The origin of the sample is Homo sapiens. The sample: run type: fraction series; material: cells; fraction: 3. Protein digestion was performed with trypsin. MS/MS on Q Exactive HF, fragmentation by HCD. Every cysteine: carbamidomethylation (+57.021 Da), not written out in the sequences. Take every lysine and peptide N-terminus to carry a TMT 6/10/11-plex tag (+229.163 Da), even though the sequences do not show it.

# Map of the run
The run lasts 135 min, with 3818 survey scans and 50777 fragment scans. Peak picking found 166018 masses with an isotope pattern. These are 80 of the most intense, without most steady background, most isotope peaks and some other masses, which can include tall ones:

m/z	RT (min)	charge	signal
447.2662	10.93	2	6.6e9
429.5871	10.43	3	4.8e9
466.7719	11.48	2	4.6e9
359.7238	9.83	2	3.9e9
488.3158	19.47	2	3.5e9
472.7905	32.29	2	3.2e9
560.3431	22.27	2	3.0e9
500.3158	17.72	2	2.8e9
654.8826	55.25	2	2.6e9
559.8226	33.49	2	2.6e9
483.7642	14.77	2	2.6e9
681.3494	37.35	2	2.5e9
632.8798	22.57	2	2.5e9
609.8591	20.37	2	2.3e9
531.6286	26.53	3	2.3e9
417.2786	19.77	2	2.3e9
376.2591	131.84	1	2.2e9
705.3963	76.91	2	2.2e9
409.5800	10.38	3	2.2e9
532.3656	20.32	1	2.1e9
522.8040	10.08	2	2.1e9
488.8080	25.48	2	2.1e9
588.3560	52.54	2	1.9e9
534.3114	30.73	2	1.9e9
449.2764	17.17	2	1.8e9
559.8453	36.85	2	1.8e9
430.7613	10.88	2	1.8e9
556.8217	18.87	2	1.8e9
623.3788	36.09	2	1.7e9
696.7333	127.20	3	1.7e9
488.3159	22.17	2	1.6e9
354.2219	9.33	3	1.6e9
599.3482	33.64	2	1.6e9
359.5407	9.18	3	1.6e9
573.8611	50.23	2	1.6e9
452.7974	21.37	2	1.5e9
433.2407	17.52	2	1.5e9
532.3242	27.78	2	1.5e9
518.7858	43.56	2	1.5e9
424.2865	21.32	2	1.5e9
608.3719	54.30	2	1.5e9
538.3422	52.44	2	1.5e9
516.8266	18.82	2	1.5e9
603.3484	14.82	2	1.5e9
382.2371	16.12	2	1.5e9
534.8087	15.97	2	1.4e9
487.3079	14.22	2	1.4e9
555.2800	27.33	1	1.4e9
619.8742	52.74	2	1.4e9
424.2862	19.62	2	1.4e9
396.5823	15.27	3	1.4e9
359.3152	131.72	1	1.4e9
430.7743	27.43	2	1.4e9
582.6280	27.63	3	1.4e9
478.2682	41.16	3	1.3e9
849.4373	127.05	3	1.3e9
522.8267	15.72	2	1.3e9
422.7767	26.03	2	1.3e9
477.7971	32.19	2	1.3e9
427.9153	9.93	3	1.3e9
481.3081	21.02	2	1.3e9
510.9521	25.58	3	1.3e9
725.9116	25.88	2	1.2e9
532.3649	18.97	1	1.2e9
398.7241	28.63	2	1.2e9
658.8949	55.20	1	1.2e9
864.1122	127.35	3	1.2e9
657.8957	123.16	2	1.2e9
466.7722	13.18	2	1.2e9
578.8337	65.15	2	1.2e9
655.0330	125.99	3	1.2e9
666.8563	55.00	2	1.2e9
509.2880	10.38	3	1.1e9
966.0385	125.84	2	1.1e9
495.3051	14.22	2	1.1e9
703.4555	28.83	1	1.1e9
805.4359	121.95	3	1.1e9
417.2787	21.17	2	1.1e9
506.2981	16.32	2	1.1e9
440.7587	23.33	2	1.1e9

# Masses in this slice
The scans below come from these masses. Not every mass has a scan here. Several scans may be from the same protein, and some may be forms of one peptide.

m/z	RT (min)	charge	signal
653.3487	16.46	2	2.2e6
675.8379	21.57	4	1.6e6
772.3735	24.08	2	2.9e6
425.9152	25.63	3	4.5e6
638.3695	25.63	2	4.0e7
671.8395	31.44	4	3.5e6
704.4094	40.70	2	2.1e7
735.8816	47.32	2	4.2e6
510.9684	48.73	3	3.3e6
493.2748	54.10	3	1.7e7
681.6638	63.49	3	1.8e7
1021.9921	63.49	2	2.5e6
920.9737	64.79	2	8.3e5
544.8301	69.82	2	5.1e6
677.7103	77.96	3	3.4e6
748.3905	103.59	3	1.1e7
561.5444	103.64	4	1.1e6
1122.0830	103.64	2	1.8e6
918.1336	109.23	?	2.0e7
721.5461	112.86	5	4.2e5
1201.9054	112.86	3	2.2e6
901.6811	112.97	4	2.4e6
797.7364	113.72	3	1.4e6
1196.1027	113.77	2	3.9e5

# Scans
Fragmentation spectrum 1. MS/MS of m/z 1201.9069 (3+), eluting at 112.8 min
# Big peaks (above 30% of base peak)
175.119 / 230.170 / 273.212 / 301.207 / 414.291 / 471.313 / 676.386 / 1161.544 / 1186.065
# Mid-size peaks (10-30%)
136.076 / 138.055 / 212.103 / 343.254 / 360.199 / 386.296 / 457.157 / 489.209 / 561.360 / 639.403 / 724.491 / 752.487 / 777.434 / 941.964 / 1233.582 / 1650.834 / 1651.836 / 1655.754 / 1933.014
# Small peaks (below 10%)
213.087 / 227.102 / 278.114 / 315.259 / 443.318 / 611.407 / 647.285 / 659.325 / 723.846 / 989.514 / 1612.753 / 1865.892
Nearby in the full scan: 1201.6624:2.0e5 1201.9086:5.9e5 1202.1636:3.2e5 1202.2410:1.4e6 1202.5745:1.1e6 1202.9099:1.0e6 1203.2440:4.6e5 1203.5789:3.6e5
Ranked matches:
1. AIFDTPDEDPNYNPLPEERPGGFAWGEGQR [highly likely]
Identified fragments:
  136.076 immonium Y
  175.119 y1+
  212.103 int. PN
  213.087 int. PD
  227.102 int. PE
  230.170 cleaved tag
  273.212 a1+
  278.114 int. NY
  301.207 b1+
  360.199 y3+
  386.296 a2+
  414.291 b2+
  457.157 int. PDED
  489.209 int. PNYN
  561.360 b3+
  659.325 y12++
  676.386 b4+
  723.846 y13++
  777.434 b5+
  941.964 y17++
  989.514 b7+
  1161.544 y11+
  1186.065 y21++
  1233.582 b9+
  1655.754 y15-NH3+
  1865.892 y17-NH3+

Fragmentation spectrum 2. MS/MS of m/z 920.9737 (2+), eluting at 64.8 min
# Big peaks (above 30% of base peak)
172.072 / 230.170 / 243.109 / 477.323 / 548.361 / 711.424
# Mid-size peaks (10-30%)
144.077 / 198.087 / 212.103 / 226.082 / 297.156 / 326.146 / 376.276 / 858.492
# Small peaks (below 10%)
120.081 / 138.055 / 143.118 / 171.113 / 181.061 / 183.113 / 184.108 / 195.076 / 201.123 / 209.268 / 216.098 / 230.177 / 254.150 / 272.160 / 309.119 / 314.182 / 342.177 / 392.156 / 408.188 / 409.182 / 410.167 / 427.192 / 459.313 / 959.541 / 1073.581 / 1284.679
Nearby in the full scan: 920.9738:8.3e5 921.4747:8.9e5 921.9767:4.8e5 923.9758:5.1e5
Ranked matches: none found

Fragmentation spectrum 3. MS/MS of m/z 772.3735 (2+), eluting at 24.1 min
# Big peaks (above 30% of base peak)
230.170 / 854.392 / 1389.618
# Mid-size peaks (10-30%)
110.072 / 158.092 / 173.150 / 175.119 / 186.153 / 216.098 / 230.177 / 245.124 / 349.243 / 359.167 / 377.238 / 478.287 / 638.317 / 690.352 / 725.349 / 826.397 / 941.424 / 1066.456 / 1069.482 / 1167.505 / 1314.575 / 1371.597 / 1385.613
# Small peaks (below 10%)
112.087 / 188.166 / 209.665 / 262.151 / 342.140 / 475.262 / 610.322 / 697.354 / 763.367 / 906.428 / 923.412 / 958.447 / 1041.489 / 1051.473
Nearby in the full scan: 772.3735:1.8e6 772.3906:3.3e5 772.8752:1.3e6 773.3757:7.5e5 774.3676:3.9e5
Ranked matches:
1. FTCSESQVNSR [almost certain]
Identified fragments:
  112.087 immonium R-NH3
  158.092 y1-NH3+
  175.119 y1+
  216.098 int. SQ
  230.170 cleaved tag
  245.124 y2-NH3+
  262.151 y2+
  349.243 a1+
  359.167 y3-NH3+
  377.238 b1+
  475.262 y4+
  478.287 b2+
  610.322 a3+
  638.317 b3+
  690.352 y6+
  697.354 a4+
  725.349 b4+
  763.367 prec-H2O++
  826.397 a5+
  854.392 b5+
  906.428 y8+
  923.412 b6-H2O+
  941.424 b6+
  1041.489 a7+
  1051.473 b7-H2O+
  1066.456 y9+
  1069.482 b7+
  1167.505 y10+

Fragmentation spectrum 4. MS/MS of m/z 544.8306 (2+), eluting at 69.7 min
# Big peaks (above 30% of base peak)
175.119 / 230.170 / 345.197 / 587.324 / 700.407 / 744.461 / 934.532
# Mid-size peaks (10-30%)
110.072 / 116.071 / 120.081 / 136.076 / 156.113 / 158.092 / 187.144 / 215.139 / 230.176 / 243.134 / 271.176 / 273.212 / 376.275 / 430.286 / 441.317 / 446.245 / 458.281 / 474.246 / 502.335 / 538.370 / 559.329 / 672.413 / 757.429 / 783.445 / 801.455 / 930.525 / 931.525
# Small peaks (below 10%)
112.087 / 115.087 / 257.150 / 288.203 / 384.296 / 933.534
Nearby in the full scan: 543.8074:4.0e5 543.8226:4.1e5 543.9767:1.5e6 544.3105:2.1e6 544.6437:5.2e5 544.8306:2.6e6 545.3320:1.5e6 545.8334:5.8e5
Ranked matches:
1. DIELTLR [almost certain]
Identified fragments:
  112.087 immonium R-NH3
  158.092 y1-NH3+
  175.119 y1+
  187.144 int. LT-CO
  215.139 int. LT
  230.170 cleaved tag
  243.134 int. IE
  271.176 y2-NH3+
  288.203 y2+
  345.197 b1+
  430.286 a2+
  458.281 b2+
  502.335 y4+
  559.329 a3+
  587.324 b3+
  672.413 a4+
  700.407 b4+
  744.461 y6+
  783.445 b5-H2O+
  801.455 b5+

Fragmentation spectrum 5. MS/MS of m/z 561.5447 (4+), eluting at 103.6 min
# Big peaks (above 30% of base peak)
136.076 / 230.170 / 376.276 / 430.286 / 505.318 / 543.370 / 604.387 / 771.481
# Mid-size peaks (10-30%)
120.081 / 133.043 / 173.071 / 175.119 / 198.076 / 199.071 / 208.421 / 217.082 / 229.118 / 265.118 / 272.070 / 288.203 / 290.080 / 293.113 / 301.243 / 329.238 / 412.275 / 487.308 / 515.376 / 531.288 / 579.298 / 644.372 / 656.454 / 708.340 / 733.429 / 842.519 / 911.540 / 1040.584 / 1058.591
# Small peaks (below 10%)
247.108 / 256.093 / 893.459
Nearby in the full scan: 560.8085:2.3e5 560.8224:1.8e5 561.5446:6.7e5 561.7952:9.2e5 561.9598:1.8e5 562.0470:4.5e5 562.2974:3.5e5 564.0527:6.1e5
Ranked matches:
1. VTLLDASEYECEVEK [almost certain]
Identified fragments:
  133.043 immonium C(cam)
  136.076 immonium Y
  199.071 int. SE-H2O
  217.082 int. SE
  229.118 int. LD
  230.170 cleaved tag
  265.118 int. EY-CO
  272.070 int. EC-H2O
  290.080 int. EC
  293.113 int. EY
  301.243 a1+
  329.238 b1+
  376.276 y1+
  412.275 b2-H2O+
  430.286 b2+
  487.308 y2-H2O+
  505.318 y2+
  515.376 a3+
  543.370 b3+
  604.387 y3+
  656.454 b4+
  733.429 y4+
  771.481 b5+
  842.519 b6+
  893.459 y5+
  911.540 b7-H2O+
  1040.584 b8-H2O+
  1058.591 b8+

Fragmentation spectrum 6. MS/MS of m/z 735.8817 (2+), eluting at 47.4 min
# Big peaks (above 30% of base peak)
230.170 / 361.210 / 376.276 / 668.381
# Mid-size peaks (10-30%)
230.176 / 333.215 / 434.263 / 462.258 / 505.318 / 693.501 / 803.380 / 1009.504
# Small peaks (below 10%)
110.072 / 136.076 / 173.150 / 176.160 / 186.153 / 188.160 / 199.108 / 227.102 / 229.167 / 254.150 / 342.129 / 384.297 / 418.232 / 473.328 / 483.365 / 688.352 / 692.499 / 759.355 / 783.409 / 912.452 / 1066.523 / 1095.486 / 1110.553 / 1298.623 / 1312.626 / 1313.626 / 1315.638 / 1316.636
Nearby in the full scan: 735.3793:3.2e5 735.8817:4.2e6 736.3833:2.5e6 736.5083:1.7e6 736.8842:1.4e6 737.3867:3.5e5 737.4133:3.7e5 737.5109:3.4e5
Ranked matches:
1. MTPEDYEK [almost certain]
Identified fragments:
  136.076 immonium Y
  199.108 int. TP
  227.102 int. PE
  230.170 cleaved tag
  333.215 a1+
  342.129 int. PED
  361.210 b1+
  376.276 y1+
  434.263 a2+
  462.258 b2+
  505.318 y2+
  668.381 y3+
  688.352 b4+
  783.409 y4+
  803.380 b5+
  912.452 y5+
  1009.504 y6+
  1095.486 b7+
  1110.553 y7+

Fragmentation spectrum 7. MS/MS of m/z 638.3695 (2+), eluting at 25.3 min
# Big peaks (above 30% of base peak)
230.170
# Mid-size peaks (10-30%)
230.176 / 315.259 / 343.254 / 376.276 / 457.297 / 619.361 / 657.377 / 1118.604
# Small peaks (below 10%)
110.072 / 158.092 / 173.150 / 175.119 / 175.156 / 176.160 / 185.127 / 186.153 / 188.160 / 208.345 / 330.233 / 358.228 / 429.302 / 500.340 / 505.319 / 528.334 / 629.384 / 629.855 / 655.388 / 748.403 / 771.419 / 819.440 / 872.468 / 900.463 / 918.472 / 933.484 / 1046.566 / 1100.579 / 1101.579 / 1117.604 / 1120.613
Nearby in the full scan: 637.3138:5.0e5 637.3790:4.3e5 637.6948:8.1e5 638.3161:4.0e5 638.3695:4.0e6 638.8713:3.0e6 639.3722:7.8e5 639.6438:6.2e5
Ranked matches:
1. LNAENEK [almost certain]
Identified fragments:
  230.170 cleaved tag
  315.259 a1+
  343.254 b1+
  376.276 y1+
  429.302 a2+
  457.297 b2+
  500.340 a3+
  505.319 y2+
  528.334 b3+
  619.361 y3+
  629.384 a4+
  629.855 prec-NH3++
  657.377 b4+
  748.403 y4+
  771.419 b5+
  819.440 y5+
  872.468 a6+
  900.463 b6+
  933.484 y6+

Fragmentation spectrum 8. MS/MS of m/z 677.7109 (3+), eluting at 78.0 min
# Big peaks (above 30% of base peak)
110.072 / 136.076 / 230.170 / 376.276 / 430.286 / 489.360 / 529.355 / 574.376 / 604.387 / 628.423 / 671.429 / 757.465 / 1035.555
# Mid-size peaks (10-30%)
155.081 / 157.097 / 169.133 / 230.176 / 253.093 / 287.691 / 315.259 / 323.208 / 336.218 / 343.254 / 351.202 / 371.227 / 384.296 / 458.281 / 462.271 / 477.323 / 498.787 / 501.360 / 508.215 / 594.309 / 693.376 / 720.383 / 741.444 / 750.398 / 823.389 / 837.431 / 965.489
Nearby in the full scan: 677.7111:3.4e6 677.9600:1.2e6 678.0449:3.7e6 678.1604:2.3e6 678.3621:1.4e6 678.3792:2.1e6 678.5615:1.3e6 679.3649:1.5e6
Ranked matches:
1. LSVVEYDPGTHDLK [almost certain]
Identified fragments:
  110.072 immonium H
  136.076 immonium Y
  155.081 int. PG
  230.170 cleaved tag
  253.093 int. HD
  315.259 a1+
  343.254 b1+
  371.227 y4++
  376.276 y1+
  430.286 b2+
  489.360 y2+
  498.787 y7++
  501.360 a3+
  508.215 int. PGTHD
  529.355 b3+
  604.387 y3+
  628.423 b4+
  741.444 y4+
  757.465 b5+
  1035.555 b7+

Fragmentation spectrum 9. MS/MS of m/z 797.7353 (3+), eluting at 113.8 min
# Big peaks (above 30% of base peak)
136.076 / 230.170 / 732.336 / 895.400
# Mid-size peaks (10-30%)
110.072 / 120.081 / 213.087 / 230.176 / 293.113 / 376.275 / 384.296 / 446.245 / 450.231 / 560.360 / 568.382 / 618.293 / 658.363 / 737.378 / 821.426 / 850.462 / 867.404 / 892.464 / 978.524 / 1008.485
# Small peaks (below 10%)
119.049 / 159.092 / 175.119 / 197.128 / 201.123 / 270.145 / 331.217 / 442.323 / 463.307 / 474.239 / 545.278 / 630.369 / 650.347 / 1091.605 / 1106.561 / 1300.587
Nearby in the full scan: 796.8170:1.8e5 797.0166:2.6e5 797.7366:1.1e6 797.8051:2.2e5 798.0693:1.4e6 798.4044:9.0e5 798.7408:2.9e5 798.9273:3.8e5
Ranked matches:
1. TN(+0.98)GDNYLYEIQLSSITSSR [almost certain]
Identified fragments:
  136.076 immonium Y
  175.119 y1+
  201.123 int. LS
  230.170 cleaved tag
  293.113 int. YE
  331.217 b1+
  446.245 b2+
  450.231 y4+
  618.293 b4+
  650.347 y6+
  732.336 b5+
  737.378 y7+
  821.426 y14-H2O++
  850.462 y8+
  867.404 a6+
  895.400 b6+
  978.524 y9+
  1008.485 b7+
  1091.605 y10+
  1300.587 b9+

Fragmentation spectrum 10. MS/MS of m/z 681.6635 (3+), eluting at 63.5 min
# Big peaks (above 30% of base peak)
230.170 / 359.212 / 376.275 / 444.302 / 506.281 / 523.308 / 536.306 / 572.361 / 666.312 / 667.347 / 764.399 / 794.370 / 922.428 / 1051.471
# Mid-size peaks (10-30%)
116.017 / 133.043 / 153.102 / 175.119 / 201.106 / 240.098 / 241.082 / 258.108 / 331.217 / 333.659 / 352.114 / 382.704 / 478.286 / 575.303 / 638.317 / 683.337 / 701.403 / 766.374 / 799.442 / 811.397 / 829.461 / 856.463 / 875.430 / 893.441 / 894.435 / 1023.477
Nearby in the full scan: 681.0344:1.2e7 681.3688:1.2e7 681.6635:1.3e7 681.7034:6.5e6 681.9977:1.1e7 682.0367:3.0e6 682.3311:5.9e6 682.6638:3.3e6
Ranked matches:
1. EFCQQEVEPMCK [almost certain]
Identified fragments:
  133.043 immonium C(cam)
  230.170 cleaved tag
  240.098 int. QE-H2O
  258.108 int. QE
  331.217 a1+
  359.212 b1+
  376.275 y1+
  382.704 y4++
  478.286 a2+
  506.281 b2+
  536.306 y2+
  638.317 a3+
  666.312 b3+
  667.347 y3+
  764.399 y4+
  766.374 a4+
  794.370 b4+
  875.430 y5-H2O+
  893.441 y5+
  894.435 a5+
  922.428 b5+
  1023.477 a6+
  1051.471 b6+
Probably co-isolated: TLQEQLENGPNTQLAR (3+, m/z 681.03): y1+ 175.119, b2+ 444.302, b3+ 572.361, b4+ 701.403, y7+ 799.442, b5+ 829.461, y8+ 856.463

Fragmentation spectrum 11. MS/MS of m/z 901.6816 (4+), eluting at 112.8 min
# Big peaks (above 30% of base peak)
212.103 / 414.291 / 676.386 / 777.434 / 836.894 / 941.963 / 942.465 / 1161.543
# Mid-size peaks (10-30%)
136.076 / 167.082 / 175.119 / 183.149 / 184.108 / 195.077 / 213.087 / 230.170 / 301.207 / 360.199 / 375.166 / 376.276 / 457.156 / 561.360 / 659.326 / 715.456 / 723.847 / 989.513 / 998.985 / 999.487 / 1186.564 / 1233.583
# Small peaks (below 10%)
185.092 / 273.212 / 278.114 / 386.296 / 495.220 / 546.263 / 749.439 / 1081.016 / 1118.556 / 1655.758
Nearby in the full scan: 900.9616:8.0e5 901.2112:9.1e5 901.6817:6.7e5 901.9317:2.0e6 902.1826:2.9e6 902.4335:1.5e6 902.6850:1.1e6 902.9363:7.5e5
Same neutral mass as scan 1, at another charge and at about the same time. Shared peaks include that scan's b7+, b9+, y1+, y3+, y11+, y12++, y13++ and y17++.
Ranked matches:
1. AIFDTPDEDPNYNPLPEERPGGFAWGEGQR [almost certain]
Identified fragments:
  136.076 immonium Y
  175.119 y1+
  184.108 int. PN-CO
  185.092 int. PD-CO
  212.103 int. PN
  213.087 int. PD
  230.170 cleaved tag
  273.212 a1+
  278.114 int. NY
  301.207 b1+
  360.199 y3+
  375.166 int. PNY
  386.296 a2+
  414.291 b2+
  457.156 int. PDED
  546.263 y5+
  561.360 b3+
  659.326 y12++
  676.386 b4+
  723.847 y13++
  749.439 a5+
  777.434 b5+
  836.894 y15++
  941.963 y17++
  942.465 y17++ isotope
  989.513 b7+
  998.985 y18++
  999.487 y18++ isotope
  1118.556 b8+
  1161.543 y11+
  1233.583 b9+
  1655.758 y15-NH3+

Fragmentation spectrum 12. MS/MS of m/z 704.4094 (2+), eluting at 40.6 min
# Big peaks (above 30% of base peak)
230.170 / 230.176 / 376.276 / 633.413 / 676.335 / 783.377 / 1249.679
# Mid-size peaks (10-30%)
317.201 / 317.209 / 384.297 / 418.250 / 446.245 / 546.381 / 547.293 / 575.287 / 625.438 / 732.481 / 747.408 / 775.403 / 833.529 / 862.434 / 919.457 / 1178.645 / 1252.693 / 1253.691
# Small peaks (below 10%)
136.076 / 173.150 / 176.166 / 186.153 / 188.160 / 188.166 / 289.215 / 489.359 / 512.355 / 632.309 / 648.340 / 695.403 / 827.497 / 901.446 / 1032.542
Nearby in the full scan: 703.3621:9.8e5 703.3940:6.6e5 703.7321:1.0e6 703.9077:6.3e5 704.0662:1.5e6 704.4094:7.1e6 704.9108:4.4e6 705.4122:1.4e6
Ranked matches:
1. SEETVSGLK [almost certain]
Identified fragments:
  230.170 cleaved tag
  317.201 b1+
  317.209 y4++
  376.276 y1+
  418.250 a2+
  446.245 b2+
  489.359 y2+
  546.381 y3+
  547.293 a3+
  575.287 b3+
  633.413 y4+
  648.340 a4+
  676.335 b4+
  695.403 prec-H2O++
  732.481 y5+
  747.408 a5+
  775.403 b5+
  833.529 y6+
  862.434 b6+
  901.446 b7-H2O+
  919.457 b7+
  1032.542 b8+

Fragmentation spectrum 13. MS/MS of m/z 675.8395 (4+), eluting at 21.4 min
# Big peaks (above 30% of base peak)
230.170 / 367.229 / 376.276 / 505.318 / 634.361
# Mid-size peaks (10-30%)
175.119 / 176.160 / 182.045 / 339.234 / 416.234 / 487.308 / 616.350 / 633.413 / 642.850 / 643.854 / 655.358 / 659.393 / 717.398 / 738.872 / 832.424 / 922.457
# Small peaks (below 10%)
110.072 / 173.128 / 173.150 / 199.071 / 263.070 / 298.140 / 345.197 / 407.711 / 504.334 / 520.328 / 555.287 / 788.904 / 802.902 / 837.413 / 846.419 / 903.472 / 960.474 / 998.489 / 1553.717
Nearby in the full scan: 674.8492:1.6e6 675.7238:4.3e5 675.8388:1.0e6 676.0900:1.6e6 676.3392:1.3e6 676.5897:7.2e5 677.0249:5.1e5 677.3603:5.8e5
Ranked matches:
1. HPSQQDTRPAEQSLDM(+15.99)EEK [almost certain]
Identified fragments:
  110.072 immonium H
  230.170 cleaved tag
  263.070 int. DM(+15.99)
  298.140 int. PAE
  339.234 a1+
  367.229 b1+
  376.276 y1+
  487.308 y2-H2O+
  505.318 y2+
  616.350 y3-H2O+
  634.361 y3+
  717.398 y4-CH4SO+
  738.872 b11++
  802.902 b12++
  832.424 y5-CH4SO+
  837.413 b13-H2O++
  846.419 b13++
  922.457 b6+
  960.474 b15++

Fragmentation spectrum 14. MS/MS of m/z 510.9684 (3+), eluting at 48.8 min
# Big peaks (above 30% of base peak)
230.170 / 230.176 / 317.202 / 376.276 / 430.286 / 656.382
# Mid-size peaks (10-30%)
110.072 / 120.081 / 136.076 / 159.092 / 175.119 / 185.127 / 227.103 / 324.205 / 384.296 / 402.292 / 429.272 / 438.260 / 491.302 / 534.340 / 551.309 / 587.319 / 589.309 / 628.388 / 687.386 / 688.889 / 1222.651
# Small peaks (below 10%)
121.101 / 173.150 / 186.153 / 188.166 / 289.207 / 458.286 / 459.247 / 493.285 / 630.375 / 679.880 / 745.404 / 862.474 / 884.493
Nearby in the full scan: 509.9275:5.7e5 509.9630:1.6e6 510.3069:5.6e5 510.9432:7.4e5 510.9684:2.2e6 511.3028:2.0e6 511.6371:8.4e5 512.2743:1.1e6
Ranked matches:
1. SLPELDRDK [almost certain]
Identified fragments:
  230.170 cleaved tag
  289.207 a1+
  317.202 b1+
  324.205 y3++
  376.276 y1+
  402.292 a2+
  430.286 b2+
  438.260 y5++
  491.302 y2+
  551.309 y7++
  628.388 a4+
  630.375 y3-NH3+
  656.382 b4+
  745.404 y4-NH3+
  884.493 b6+

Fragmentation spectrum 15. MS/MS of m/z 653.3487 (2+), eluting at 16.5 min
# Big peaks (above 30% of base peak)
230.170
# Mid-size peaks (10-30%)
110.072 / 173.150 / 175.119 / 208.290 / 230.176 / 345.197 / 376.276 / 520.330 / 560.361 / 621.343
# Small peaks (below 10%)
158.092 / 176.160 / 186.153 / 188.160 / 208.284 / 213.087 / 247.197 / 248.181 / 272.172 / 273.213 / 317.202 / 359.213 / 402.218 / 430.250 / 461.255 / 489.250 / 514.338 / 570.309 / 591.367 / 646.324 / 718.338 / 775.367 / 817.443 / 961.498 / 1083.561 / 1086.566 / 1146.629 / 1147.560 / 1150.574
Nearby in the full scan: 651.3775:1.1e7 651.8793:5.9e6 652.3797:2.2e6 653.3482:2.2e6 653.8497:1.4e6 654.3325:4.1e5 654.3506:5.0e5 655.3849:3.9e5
Ranked matches:
1. DGSPCPSK [highly likely]
Identified fragments:
  230.170 cleaved tag
  317.202 a1+
  345.197 b1+
  376.276 y1+
  402.218 b2+
  461.255 a3+
  489.250 b3+
  560.361 y3+
  817.443 y5+
  961.498 y7+

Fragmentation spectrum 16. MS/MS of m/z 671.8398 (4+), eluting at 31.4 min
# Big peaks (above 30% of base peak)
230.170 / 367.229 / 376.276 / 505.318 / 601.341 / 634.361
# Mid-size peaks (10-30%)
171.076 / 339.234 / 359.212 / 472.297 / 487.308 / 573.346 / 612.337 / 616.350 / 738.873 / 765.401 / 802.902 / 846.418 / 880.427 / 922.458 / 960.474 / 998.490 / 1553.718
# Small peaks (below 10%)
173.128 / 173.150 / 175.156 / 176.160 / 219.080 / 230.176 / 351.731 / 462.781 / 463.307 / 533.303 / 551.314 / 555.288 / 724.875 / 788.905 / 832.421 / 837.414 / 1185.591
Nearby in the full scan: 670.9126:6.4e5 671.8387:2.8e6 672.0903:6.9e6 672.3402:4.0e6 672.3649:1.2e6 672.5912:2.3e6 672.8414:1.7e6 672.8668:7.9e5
Relative to scan 13, the neutral mass is about 16.00 Da lighter. Recurring here: that scan's b6+, b11++, b12++, b13++, b15++, y1+, y2+ and y3+.
Ranked matches:
1. HPSQQDTRPAEQSLDMEEK [almost certain]
Identified fragments:
  230.170 cleaved tag
  339.234 a1+
  367.229 b1+
  376.276 y1+
  487.308 y2-H2O+
  505.318 y2+
  533.303 b3-H2O+
  551.314 b3+
  616.350 y3-H2O+
  634.361 y3+
  738.873 b11++
  765.401 y4+
  802.902 b12++
  837.414 b13-H2O++
  846.418 b13++
  880.427 y5+
  922.458 b6+
  960.474 b15++

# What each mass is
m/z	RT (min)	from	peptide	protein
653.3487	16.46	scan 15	DGSPCPSK	IGF2R
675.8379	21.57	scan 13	HPSQQDTRPAEQSLDM(+15.99)EEK	EPB41L1
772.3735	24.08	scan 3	FTCSESQVNSR	IGF2R
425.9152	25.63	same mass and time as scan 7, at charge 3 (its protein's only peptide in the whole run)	LNAENEK	ATG16L1 (rests on one peptide)
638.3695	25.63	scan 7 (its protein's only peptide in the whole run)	LNAENEK	ATG16L1 (rests on one peptide)
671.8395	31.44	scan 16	HPSQQDTRPAEQSLDMEEK	EPB41L1
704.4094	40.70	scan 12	SEETVSGLK	CPSF1
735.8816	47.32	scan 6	MTPEDYEK	NMRAL1
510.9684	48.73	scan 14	SLPELDRDK	EPB41L1
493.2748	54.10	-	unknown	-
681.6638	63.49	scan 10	EFCQQEVEPMCK	OTUB1
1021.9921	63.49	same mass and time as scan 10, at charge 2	EFCQQEVEPMCK	OTUB1
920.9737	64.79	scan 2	unknown	-
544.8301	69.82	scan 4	DIELTLR	NMRAL1
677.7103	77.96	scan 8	LSVVEYDPGTHDLK	CPSF1
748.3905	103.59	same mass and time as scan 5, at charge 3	VTLLDASEYECEVEK	EPB41L1
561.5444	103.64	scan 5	VTLLDASEYECEVEK	EPB41L1
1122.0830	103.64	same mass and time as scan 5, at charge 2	VTLLDASEYECEVEK	EPB41L1
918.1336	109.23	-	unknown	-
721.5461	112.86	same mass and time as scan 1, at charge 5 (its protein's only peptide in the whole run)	AIFDTPDEDPNYNPLPEERPGGFAWGEGQR	DERL2 (rests on one peptide)
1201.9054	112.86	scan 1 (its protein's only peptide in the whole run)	AIFDTPDEDPNYNPLPEERPGGFAWGEGQR	DERL2 (rests on one peptide)
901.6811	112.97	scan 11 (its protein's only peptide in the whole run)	AIFDTPDEDPNYNPLPEERPGGFAWGEGQR	DERL2 (rests on one peptide)
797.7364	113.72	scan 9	TN(+0.98)GDNYLYEIQLSSITSSR	IGF2R
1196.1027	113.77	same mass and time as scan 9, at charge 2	TN(+0.98)GDNYLYEIQLSSITSSR	IGF2R

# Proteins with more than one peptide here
- Scans 3, 9 and 15: 3 peptides of Cation-independent mannose-6-phosphate receptor (IGF2R, P11717). These scans cover residues 1474-1484, 1594-1601 and 2166-2184 of its 2491 residues.
- Scans 4 and 6: 2 peptides of NmrA-like family domain-containing protein 1 (NMRAL1, Q9HBL8). These scans cover residues 241-248 and 271-277 of its 299 residues.
- Scans 5, 13, 14 and 16: 3 peptides of Band 4.1-like protein 1 (EPB41L1, Q9H4G0). These scans cover residues 48-66, 101-115 and 639-647 of its 881 residues.
- Scans 8 and 12: 2 peptides of Cleavage and polyadenylation specificity factor subunit 1 (CPSF1, Q10570). These scans cover residues 103-116 and 1110-1118 of its 1443 residues.